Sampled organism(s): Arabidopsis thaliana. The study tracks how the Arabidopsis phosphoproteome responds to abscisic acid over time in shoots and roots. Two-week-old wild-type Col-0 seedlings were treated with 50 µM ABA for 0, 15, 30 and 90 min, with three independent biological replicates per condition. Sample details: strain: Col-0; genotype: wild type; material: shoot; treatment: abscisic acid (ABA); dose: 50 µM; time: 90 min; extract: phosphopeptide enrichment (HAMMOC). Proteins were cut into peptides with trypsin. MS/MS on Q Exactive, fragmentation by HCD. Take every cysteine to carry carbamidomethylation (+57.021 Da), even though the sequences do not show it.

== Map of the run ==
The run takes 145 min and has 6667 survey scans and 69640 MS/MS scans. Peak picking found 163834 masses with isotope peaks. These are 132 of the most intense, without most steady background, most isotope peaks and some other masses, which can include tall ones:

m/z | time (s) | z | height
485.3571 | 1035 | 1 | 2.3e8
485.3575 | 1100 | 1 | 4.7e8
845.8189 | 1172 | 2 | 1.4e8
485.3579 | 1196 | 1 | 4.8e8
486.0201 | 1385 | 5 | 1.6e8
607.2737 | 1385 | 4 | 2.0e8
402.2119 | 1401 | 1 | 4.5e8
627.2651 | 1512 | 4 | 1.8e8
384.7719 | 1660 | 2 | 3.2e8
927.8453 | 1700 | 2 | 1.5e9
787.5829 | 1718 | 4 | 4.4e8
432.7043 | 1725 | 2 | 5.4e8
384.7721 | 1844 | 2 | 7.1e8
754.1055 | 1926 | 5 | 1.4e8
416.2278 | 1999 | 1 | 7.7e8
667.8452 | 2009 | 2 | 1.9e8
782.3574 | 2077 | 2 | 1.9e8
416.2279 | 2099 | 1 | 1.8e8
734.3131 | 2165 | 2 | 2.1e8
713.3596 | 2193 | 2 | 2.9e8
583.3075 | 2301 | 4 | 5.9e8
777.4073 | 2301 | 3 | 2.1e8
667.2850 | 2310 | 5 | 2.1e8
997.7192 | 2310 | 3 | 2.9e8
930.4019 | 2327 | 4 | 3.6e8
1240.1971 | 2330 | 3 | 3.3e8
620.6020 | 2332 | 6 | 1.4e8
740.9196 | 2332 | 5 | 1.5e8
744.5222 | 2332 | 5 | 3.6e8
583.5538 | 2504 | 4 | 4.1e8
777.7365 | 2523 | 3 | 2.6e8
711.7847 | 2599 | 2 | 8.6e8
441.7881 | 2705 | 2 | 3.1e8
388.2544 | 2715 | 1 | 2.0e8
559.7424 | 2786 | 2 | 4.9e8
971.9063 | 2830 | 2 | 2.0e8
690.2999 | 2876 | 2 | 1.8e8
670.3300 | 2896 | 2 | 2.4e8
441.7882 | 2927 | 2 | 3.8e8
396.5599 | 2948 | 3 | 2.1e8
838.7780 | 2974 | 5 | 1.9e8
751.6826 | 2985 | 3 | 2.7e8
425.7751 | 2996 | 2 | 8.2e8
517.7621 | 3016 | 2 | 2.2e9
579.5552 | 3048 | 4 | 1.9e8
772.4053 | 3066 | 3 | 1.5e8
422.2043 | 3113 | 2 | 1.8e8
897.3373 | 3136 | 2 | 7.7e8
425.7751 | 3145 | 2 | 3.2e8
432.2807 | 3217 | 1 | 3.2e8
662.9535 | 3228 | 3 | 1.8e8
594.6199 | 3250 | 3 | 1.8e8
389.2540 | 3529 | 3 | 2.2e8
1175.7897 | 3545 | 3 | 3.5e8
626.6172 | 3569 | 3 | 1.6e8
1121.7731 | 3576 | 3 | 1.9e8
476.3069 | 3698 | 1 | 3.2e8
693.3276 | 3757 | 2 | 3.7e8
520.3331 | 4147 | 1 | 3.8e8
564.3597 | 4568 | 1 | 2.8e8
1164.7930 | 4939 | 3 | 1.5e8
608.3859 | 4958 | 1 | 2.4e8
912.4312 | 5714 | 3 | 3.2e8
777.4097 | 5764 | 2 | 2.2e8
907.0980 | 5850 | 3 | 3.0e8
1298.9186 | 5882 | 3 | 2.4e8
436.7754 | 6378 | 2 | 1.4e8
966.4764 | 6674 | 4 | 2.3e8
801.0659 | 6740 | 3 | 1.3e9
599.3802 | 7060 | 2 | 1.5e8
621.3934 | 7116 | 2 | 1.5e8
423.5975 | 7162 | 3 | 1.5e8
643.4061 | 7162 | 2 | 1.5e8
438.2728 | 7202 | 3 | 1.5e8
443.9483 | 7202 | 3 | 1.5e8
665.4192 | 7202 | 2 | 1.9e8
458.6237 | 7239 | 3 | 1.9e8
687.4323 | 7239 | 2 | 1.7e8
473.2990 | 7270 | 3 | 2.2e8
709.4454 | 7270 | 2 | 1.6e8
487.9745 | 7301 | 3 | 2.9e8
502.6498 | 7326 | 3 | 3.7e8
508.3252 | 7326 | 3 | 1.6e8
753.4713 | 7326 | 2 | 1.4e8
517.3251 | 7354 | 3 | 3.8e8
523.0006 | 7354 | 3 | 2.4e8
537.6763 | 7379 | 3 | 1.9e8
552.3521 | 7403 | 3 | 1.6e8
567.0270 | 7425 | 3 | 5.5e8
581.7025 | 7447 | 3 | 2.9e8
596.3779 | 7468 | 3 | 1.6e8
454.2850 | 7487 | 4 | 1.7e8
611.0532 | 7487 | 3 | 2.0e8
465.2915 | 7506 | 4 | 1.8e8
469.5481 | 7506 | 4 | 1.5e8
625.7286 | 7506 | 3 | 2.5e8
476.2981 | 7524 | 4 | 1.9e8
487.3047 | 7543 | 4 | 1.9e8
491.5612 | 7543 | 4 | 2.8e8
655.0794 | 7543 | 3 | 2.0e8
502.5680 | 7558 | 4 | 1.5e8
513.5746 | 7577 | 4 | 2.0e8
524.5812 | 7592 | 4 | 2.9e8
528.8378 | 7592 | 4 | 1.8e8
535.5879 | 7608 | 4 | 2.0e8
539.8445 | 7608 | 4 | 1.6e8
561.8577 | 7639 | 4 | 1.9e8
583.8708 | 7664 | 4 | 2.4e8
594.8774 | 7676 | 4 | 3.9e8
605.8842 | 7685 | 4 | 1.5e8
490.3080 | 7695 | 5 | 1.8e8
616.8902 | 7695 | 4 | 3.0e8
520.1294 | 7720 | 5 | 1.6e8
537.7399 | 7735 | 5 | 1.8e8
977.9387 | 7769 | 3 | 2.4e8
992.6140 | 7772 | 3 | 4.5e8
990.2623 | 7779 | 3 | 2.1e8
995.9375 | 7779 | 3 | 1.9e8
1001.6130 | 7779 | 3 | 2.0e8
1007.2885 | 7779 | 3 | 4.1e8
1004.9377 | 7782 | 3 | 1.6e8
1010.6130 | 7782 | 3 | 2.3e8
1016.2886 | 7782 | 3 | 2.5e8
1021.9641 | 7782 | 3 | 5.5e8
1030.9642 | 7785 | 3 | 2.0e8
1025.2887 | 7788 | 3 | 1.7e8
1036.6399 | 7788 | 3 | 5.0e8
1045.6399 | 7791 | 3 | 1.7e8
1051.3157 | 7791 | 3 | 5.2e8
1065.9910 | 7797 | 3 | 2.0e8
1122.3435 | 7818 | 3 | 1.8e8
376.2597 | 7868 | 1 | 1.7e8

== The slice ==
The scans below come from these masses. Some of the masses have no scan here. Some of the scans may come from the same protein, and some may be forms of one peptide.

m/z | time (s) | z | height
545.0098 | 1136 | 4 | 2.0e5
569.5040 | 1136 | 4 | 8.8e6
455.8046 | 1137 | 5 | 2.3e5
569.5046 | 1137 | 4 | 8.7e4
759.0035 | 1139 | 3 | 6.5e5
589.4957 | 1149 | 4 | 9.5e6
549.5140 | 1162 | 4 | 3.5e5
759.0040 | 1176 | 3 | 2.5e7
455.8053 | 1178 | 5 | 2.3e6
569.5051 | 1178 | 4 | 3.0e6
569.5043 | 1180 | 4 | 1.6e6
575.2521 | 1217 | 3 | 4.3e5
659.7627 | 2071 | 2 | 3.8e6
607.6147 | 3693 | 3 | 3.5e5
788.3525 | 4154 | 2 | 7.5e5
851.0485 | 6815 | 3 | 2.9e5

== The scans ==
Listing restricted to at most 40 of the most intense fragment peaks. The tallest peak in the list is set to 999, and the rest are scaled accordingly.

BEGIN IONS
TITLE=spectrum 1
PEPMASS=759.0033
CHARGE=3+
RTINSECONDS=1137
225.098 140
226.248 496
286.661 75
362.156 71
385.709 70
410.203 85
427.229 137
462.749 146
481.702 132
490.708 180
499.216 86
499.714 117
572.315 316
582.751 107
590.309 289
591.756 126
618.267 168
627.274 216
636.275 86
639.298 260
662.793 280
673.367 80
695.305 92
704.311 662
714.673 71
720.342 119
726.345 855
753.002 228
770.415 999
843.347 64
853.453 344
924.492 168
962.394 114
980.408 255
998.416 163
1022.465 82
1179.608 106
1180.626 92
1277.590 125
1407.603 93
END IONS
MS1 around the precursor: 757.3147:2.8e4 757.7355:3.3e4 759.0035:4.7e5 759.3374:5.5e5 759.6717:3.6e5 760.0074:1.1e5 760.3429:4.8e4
Call: HSHHHSSSTPSAAT(+79.97)PTPTAGAR
Confidence: almost certain
Source protein: Universal stress protein PHOS34 (PHOS34, Q8L4N1)
Ions assigned: 225.098 (b_2) | 286.661 (y_6++) | 362.156 (b_3) | 385.709 (y_8++) | 427.229 (y_9-H3PO4++) | 462.749 (y_10-H3PO4++) | 490.708 (b_9-H2O++) | 499.216 (b_4) | 499.714 (b_9++) | 572.315 (y_6) | 582.751 (b_11-H2O++) | 590.309 (y_13-H3PO4++) | 591.756 (b_11++) | 618.267 (b_5-H2O) | 627.274 (b_12++) | 636.275 (b_5) | 639.298 (y_13++) | 662.793 (b_13++) | 673.367 (y_7) | 704.311 (b_14-H3PO4++) | 726.345 (parent-H3PO4+++) | 753.002 (parent-H2O+++) | 770.415 (y_8) | 843.347 (b_16-H2O++) | 853.453 (y_9-H3PO4) | 924.492 (y_10-H3PO4) | 980.408 (b_9-H2O) | 998.416 (b_9) | 1022.465 (y_10) | 1179.608 (y_13-H3PO4) | 1277.590 (y_13) | 1407.603 (b_14-H3PO4)

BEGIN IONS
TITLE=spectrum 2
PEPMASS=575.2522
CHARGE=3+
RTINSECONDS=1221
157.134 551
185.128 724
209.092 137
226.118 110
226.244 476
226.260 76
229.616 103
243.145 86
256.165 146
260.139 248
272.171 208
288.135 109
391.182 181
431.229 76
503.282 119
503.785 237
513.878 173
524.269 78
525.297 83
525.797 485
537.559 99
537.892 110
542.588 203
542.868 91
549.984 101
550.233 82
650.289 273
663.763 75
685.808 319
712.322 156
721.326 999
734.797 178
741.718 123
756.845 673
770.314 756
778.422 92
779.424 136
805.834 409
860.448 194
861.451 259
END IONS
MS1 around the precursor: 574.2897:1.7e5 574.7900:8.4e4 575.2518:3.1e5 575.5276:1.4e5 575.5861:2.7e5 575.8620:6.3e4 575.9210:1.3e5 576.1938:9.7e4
Call: IAAAAS(+79.97)DHHEHIKDE
Confidence: highly likely
Source protein: Universal stress protein PHOS34 (PHOS34, Q8L4N1)
Ions assigned: 157.134 (a_2) | 185.128 (b_2) | 256.165 (b_3) | 391.182 (y_3) | 513.878 (y_13+++) | 537.559 (y_14+++) | 537.892 (y_14+++ isotope) | 650.289 (y_11-H3PO4++) | 663.763 (y_10++) | 685.808 (y_12-H3PO4++) | 721.326 (y_13-H3PO4++) | 734.797 (y_12++) | 756.845 (y_14-H3PO4++) | 770.314 (y_13++) | 805.834 (y_14++)

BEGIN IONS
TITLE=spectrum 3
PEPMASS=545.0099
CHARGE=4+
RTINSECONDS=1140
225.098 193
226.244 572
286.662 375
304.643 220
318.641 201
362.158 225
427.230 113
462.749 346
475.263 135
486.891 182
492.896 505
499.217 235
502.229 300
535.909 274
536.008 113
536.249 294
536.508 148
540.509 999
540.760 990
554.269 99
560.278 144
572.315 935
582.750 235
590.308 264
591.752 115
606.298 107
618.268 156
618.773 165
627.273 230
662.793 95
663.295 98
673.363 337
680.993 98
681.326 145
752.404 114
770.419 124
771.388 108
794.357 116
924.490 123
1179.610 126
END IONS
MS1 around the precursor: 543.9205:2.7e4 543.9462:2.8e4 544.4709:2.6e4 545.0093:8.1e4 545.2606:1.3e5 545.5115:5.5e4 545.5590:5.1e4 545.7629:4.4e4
Against scan 1, the neutral mass is about 97.98 Da lighter. Recurring here: scan 1's b_4, b_11++, b_12++, b_13++, y_6, y_6++, y_7 and y_8. Shifted by that mass, divided by the ion's charge: scan 1's y_10 to 924.490, y_13 to 1179.610, y_13++ to 590.308.
Call: HSHHHSSSTPSAAT(-18.01)PTPTAGAR
Confidence: highly likely
Source protein: Universal stress protein PHOS34 (PHOS34, Q8L4N1)
Ions assigned: 225.098 (b_2) | 286.662 (y_6++) | 318.641 (b_5++) | 362.158 (b_3) | 427.230 (y_9++) | 462.749 (y_10++) | 475.263 (y_5) | 499.217 (b_4) | 502.229 (b_15+++) | 535.909 (b_16+++) | 540.509 (parent-H2O++++) | 540.760 (parent-NH3++++) | 560.278 (y_18+++) | 572.315 (y_6) | 582.750 (b_11-H2O++) | 590.308 (y_13++) | 591.752 (b_11++) | 618.268 (b_5-H2O) | 627.273 (b_12++) | 662.793 (b_13++) | 663.295 (b_13++ isotope) | 673.363 (y_7) | 752.404 (y_8-H2O) | 770.419 (y_8) | 771.388 (y_17++) | 794.357 (b_16-H2O++) | 924.490 (y_10) | 1179.610 (y_13)

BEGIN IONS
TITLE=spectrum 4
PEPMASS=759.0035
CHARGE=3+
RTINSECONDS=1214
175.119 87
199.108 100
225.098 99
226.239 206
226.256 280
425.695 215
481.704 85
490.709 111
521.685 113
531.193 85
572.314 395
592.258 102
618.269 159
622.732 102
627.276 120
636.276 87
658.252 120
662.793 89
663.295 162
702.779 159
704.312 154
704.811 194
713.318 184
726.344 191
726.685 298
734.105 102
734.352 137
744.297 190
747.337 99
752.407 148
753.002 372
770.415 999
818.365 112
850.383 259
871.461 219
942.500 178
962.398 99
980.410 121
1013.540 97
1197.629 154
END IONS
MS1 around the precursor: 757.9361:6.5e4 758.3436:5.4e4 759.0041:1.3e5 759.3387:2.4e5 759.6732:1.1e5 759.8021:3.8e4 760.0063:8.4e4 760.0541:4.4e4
Call: HSHHHS(+79.97)SSTPSAATPTPTAGAR
Confidence: less likely
Runners-up: HSHHHSSST(+79.97)PSAATPTPTAGAR (less likely); HSHHHSS(+79.97)STPSAATPTPTAGAR (less likely); HSHHHSSS(+79.97)TPSAATPTPTAGAR (less likely)
Source protein: Universal stress protein PHOS34 (PHOS34, Q8L4N1)
Ions assigned (first sequence): 175.119 (y_1) | 199.108 (int. TP) | 225.098 (b_2) | 490.709 (b_9-H3PO4++) | 572.314 (y_6) | 618.269 (b_5-H2O) | 622.732 (b_11-H2O++) | 636.276 (b_5) | 658.252 (b_12-H2O++) | 702.779 (b_13++) | 704.312 (b_14-H3PO4++) | 704.811 (b_14-H3PO4++ isotope) | 713.318 (y_21+++) | 726.344 (parent-H3PO4+++) | 744.297 (b_14-H2O++) | 752.407 (y_8-H2O) | 753.002 (parent-H2O+++) | 770.415 (y_8) | 871.461 (y_9) | 942.500 (y_10) | 980.410 (b_9-H3PO4) | 1013.540 (y_11) | 1197.629 (y_13)

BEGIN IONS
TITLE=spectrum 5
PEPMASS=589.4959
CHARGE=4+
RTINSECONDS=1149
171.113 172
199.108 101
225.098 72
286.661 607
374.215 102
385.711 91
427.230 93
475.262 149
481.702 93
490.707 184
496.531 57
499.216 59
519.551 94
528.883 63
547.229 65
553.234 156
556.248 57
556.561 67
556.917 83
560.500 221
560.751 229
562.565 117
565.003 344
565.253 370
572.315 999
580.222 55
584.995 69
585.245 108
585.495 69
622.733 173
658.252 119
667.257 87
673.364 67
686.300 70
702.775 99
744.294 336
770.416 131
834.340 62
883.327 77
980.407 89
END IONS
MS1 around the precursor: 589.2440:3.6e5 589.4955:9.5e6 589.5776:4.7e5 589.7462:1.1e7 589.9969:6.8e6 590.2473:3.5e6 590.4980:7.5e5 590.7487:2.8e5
Call: HSHHHSSST(+79.97)PSAAT(+79.97)PTPTAGAR
Confidence: less likely
Runners-up: HSHHHS(+79.97)SSTPSAAT(+79.97)PTPTAGAR (less likely); HSHHHSS(+79.97)STPSAAT(+79.97)PTPTAGAR (less likely); HSHHHSSS(+79.97)TPSAAT(+79.97)PTPTAGAR (less likely)
Source protein: Universal stress protein PHOS34 (PHOS34, Q8L4N1), if the peptide is right
Ions assigned (first sequence): 171.113 (int. PT-CO) | 199.108 (int. PT) | 225.098 (b_2) | 286.661 (y_6++) | 374.215 (y_4) | 385.711 (y_8++) | 427.230 (y_9-H3PO4++) | 475.262 (y_5) | 490.707 (b_9-H3PO4++) | 499.216 (b_4) | 565.003 (parent-H3PO4++++) | 565.253 (parent-H3PO4++++ isotope) | 572.315 (y_6) | 584.995 (parent-H2O++++) | 585.245 (parent-NH3++++) | 585.495 (parent-NH3++++ isotope) | 622.733 (b_11-H2O++) | 658.252 (b_12-H2O++) | 667.257 (b_12++) | 673.364 (y_7) | 702.775 (b_13++) | 744.294 (b_14-H3PO4++) | 770.416 (y_8) | 883.327 (b_16-H2O++) | 980.407 (b_9-H3PO4)

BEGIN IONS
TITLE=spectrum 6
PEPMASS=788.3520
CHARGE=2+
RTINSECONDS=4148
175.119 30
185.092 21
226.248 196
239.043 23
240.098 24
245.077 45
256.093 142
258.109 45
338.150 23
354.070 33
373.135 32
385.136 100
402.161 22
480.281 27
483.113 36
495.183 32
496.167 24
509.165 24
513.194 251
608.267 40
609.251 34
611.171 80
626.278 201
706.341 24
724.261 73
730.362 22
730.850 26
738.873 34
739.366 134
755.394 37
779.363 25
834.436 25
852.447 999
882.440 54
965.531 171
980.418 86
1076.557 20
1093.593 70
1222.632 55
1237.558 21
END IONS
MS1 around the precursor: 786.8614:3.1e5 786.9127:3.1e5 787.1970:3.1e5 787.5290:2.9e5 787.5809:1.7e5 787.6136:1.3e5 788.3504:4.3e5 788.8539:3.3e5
Call: S(+79.97)ADEQIPSSTSFVK
Confidence: almost certain
Source protein: Phosphatidylinositol 4-kinase gamma 5 (PI4KG5, Q9C671)
Ions assigned: 185.092 (int. PS) | 239.043 (b_2) | 240.098 (int. EQ-H2O) | 245.077 (int. DE) | 256.093 (b_3-H3PO4) | 258.109 (int. EQ) | 354.070 (b_3) | 373.135 (int. DEQ) | 385.136 (b_4-H3PO4) | 480.281 (y_4) | 483.113 (b_4) | 513.194 (b_5-H3PO4) | 611.171 (b_5) | 626.278 (b_6-H3PO4) | 724.261 (b_6) | 739.366 (parent-H3PO4++) | 755.394 (y_7) | 834.436 (y_8-H2O) | 852.447 (y_8) | 965.531 (y_9) | 1076.557 (y_10-NH3) | 1093.593 (y_10) | 1222.632 (y_11)

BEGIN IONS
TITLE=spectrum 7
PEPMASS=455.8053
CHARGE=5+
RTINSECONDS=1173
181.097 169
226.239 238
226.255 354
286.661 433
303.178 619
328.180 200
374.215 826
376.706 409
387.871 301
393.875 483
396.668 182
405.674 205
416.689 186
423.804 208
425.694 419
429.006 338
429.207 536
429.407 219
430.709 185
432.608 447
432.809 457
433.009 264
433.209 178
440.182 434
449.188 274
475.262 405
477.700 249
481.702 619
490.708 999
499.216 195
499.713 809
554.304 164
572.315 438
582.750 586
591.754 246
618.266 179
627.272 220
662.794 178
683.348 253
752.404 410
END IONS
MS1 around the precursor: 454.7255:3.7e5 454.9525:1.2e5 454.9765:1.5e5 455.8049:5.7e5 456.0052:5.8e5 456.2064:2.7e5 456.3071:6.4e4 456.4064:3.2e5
Same neutral mass as scan 1, at another charge. A modification may sit on another residue here, which would move the fragments between the two sites. Recurring here: that scan's b_4, b_9++, b_11++, b_12++, b_13++, y_6 and y_6++.
Call: HSHHHSSSTPSAATPT(+79.97)PTAGAR
Confidence: almost certain
Source protein: Universal stress protein PHOS34 (PHOS34, Q8L4N1)
Ions assigned: 286.661 (y_6++) | 303.178 (y_3) | 328.180 (y_7-H3PO4++) | 374.215 (y_4) | 376.706 (y_8-H3PO4++) | 396.668 (b_7-H2O++) | 405.674 (b_7++) | 416.689 (y_8-H2O++) | 425.694 (y_8++) | 440.182 (b_8-H2O++) | 449.188 (b_8++) | 475.262 (y_5) | 490.708 (b_9-H2O++) | 499.216 (b_4) | 499.713 (b_9++) | 554.304 (y_6-H2O) | 572.315 (y_6) | 582.750 (b_11-H2O++) | 591.754 (b_11++) | 618.266 (b_5-H2O) | 627.272 (b_12++) | 662.794 (b_13++) | 752.404 (y_8-H3PO4)

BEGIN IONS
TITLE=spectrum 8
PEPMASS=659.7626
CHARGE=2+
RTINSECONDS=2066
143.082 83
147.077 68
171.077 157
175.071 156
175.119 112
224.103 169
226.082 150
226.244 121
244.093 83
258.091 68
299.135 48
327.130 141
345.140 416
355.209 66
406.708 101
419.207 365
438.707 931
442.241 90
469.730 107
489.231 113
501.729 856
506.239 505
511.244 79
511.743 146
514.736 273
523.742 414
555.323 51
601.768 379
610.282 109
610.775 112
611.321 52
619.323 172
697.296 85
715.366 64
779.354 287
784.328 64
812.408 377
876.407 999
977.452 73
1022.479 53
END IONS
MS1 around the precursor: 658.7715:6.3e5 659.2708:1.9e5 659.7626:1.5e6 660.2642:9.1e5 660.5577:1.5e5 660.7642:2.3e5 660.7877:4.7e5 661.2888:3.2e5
Call: SSS(+79.97)TPCLSPM(+15.99)R
Confidence: highly likely
Source protein: Phosphatidylinositol 4-kinase gamma 5 (PI4KG5, Q9C671)
Ions assigned: 147.077 (a_2) | 175.071 (b_2) | 175.119 (y_1) | 244.093 (b_3-H3PO4) | 258.091 (int. PC) | 345.140 (b_4-H3PO4) | 355.209 (y_3-CH4SO) | 406.708 (y_7-CH4SO++) | 419.207 (y_3) | 438.707 (y_7++) | 442.241 (y_4-CH4SO) | 489.231 (y_8++) | 506.239 (y_4) | 523.742 (y_9-H3PO4++) | 555.323 (y_5-CH4SO) | 610.775 (parent-H3PO4++) | 619.323 (y_5) | 779.354 (y_6) | 812.408 (y_7-CH4SO) | 876.407 (y_7) | 977.452 (y_8)

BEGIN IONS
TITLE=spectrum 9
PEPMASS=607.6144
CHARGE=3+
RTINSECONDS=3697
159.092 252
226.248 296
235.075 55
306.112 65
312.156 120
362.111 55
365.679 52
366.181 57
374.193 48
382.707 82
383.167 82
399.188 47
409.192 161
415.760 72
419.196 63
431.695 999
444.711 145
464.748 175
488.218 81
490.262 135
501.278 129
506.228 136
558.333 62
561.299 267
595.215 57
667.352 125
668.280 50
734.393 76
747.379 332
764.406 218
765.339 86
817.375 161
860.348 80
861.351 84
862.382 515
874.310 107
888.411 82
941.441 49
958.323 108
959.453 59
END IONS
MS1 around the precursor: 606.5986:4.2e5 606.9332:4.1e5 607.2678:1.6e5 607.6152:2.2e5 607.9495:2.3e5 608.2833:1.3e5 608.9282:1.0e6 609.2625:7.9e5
Call: SM(+15.99)ALSPVDAAPPS(+79.97)PTQR
Confidence: almost certain
Source protein: ARM REPEAT PROTEIN INTERACTING WITH ABF2 (ARIA, B9DHT4)
Ions assigned: 235.075 (b_2) | 306.112 (b_3) | 312.156 (int. PVD) | 362.111 (int. PPS(+79.97)) | 382.707 (y_7-H3PO4++) | 383.167 (y_6++) | 399.188 (int. SPVD) | 419.196 (b_4) | 431.695 (y_7++) | 488.218 (b_5-H2O) | 501.278 (y_4) | 506.228 (b_5) | 667.352 (y_6-H3PO4) | 668.280 (y_5) | 764.406 (y_7-H3PO4) | 817.375 (b_8) | 862.382 (y_7) | 888.411 (b_9) | 941.441 (b_10-H2O) | 959.453 (b_10)

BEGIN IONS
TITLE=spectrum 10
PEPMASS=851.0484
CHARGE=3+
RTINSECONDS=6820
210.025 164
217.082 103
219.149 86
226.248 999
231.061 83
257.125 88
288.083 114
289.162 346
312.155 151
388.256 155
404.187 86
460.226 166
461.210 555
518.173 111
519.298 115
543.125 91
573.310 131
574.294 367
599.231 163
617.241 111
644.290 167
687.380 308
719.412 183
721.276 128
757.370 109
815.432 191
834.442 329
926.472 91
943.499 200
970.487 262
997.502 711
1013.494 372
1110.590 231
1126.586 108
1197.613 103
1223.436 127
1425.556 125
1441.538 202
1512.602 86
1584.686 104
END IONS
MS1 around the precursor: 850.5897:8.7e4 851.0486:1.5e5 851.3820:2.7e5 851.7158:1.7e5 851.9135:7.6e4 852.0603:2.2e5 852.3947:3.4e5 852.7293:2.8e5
Call: DDGETVGM(+15.99)ESEGFAIYDSLMQLK
Confidence: almost certain
Source protein: ATP-dependent Clp protease proteolytic subunit-related protein 3, chloroplastic (CLPR3, Q8L770)
Ions assigned: 231.061 (b_2) | 288.083 (b_3) | 388.256 (y_3) | 460.226 (int. SLMQ) | 518.173 (b_5) | 519.298 (y_4) | 599.231 (b_6-H2O) | 617.241 (b_6) | 719.412 (y_6) | 834.442 (y_7) | 997.502 (y_8) | 1110.590 (y_9) | 1223.436 (b_12) | 1441.538 (b_14)

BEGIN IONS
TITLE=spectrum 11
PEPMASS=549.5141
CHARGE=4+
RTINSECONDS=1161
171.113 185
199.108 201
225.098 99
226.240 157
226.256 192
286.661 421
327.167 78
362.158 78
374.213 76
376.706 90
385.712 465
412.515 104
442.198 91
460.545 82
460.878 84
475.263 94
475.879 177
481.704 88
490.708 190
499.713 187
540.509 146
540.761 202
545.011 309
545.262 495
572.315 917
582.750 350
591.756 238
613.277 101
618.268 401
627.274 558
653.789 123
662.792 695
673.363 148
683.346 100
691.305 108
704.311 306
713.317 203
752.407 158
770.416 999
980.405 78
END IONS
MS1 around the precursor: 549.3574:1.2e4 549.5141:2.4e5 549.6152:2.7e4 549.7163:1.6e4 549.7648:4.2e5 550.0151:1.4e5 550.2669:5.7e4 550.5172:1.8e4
Against scan 3, the neutral mass is about 18.02 Da heavier. Recurring here: that scan's b_11++, b_12++, b_13++, y_5, y_6, y_6++, y_7 and y_8.
Call: HSHHHSSSTPSAATPTPTAGAR
Confidence: almost certain
Source protein: Universal stress protein PHOS34 (PHOS34, Q8L4N1)
Ions assigned: 171.113 (int. TP-CO) | 199.108 (int. TP) | 225.098 (b_2) | 286.661 (y_6++) | 327.167 (int. PSAA) | 362.158 (b_3) | 374.213 (y_4) | 376.706 (y_8-H2O++) | 385.712 (y_8++) | 442.198 (b_13+++) | 475.263 (y_5) | 475.879 (b_14+++) | 490.708 (b_9-H2O++) | 499.713 (b_9++) | 545.011 (parent-H2O++++) | 545.262 (parent-NH3++++) | 572.315 (y_6) | 582.750 (b_11-H2O++) | 591.756 (b_11++) | 618.268 (b_5-H2O) | 627.274 (b_12++) | 653.789 (b_13-H2O++) | 662.792 (b_13++) | 673.363 (y_7) | 704.311 (b_14-H2O++) | 713.317 (b_14++) | 752.407 (y_8-H2O) | 770.416 (y_8) | 980.405 (b_9-H2O)

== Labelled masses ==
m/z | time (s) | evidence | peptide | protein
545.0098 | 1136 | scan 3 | HSHHHSSSTPSAAT(-18.01)PTPTAGAR | PHOS34
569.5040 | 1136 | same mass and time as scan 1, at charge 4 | HSHHHSSSTPSAAT(+79.97)PTPTAGAR | PHOS34
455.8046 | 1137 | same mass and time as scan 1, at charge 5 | HSHHHSSSTPSAAT(+79.97)PTPTAGAR | PHOS34
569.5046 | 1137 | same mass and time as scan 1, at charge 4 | HSHHHSSSTPSAAT(+79.97)PTPTAGAR | PHOS34
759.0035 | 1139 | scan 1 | HSHHHSSSTPSAAT(+79.97)PTPTAGAR | PHOS34
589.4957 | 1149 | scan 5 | HSHHHSSST(+79.97)PSAAT(+79.97)PTPTAGAR (only a guess) | PHOS34, if the peptide is right
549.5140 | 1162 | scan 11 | HSHHHSSSTPSAATPTPTAGAR | PHOS34
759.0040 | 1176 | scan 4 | HSHHHS(+79.97)SSTPSAATPTPTAGAR (site uncertain) | PHOS34
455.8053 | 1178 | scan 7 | HSHHHSSSTPSAATPT(+79.97)PTAGAR | PHOS34
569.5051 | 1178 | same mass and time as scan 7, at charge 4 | HSHHHSSSTPSAATPT(+79.97)PTAGAR | PHOS34
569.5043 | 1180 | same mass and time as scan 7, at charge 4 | HSHHHSSSTPSAATPT(+79.97)PTAGAR | PHOS34
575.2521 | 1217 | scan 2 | IAAAAS(+79.97)DHHEHIKDE | PHOS34
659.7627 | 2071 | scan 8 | SSS(+79.97)TPCLSPM(+15.99)R | PI4KG5
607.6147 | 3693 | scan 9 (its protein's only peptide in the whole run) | SM(+15.99)ALSPVDAAPPS(+79.97)PTQR | ARIA (rests on one peptide)
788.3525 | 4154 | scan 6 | S(+79.97)ADEQIPSSTSFVK | PI4KG5
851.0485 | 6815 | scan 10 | DDGETVGM(+15.99)ESEGFAIYDSLMQLK | CLPR3

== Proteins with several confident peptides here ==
- Scans 1, 2, 3, 4, 7 and 11: 2 peptides of Universal stress protein PHOS34 (PHOS34, Q8L4N1). These scans cover residues 23-44 and 246-260 of its 260 residues. Scan 5 may belong here too.
- Scans 6 and 8: 2 peptides of Phosphatidylinositol 4-kinase gamma 5 (PI4KG5, Q9C671). These scans cover residues 113-123 and 571-584 of its 630 residues.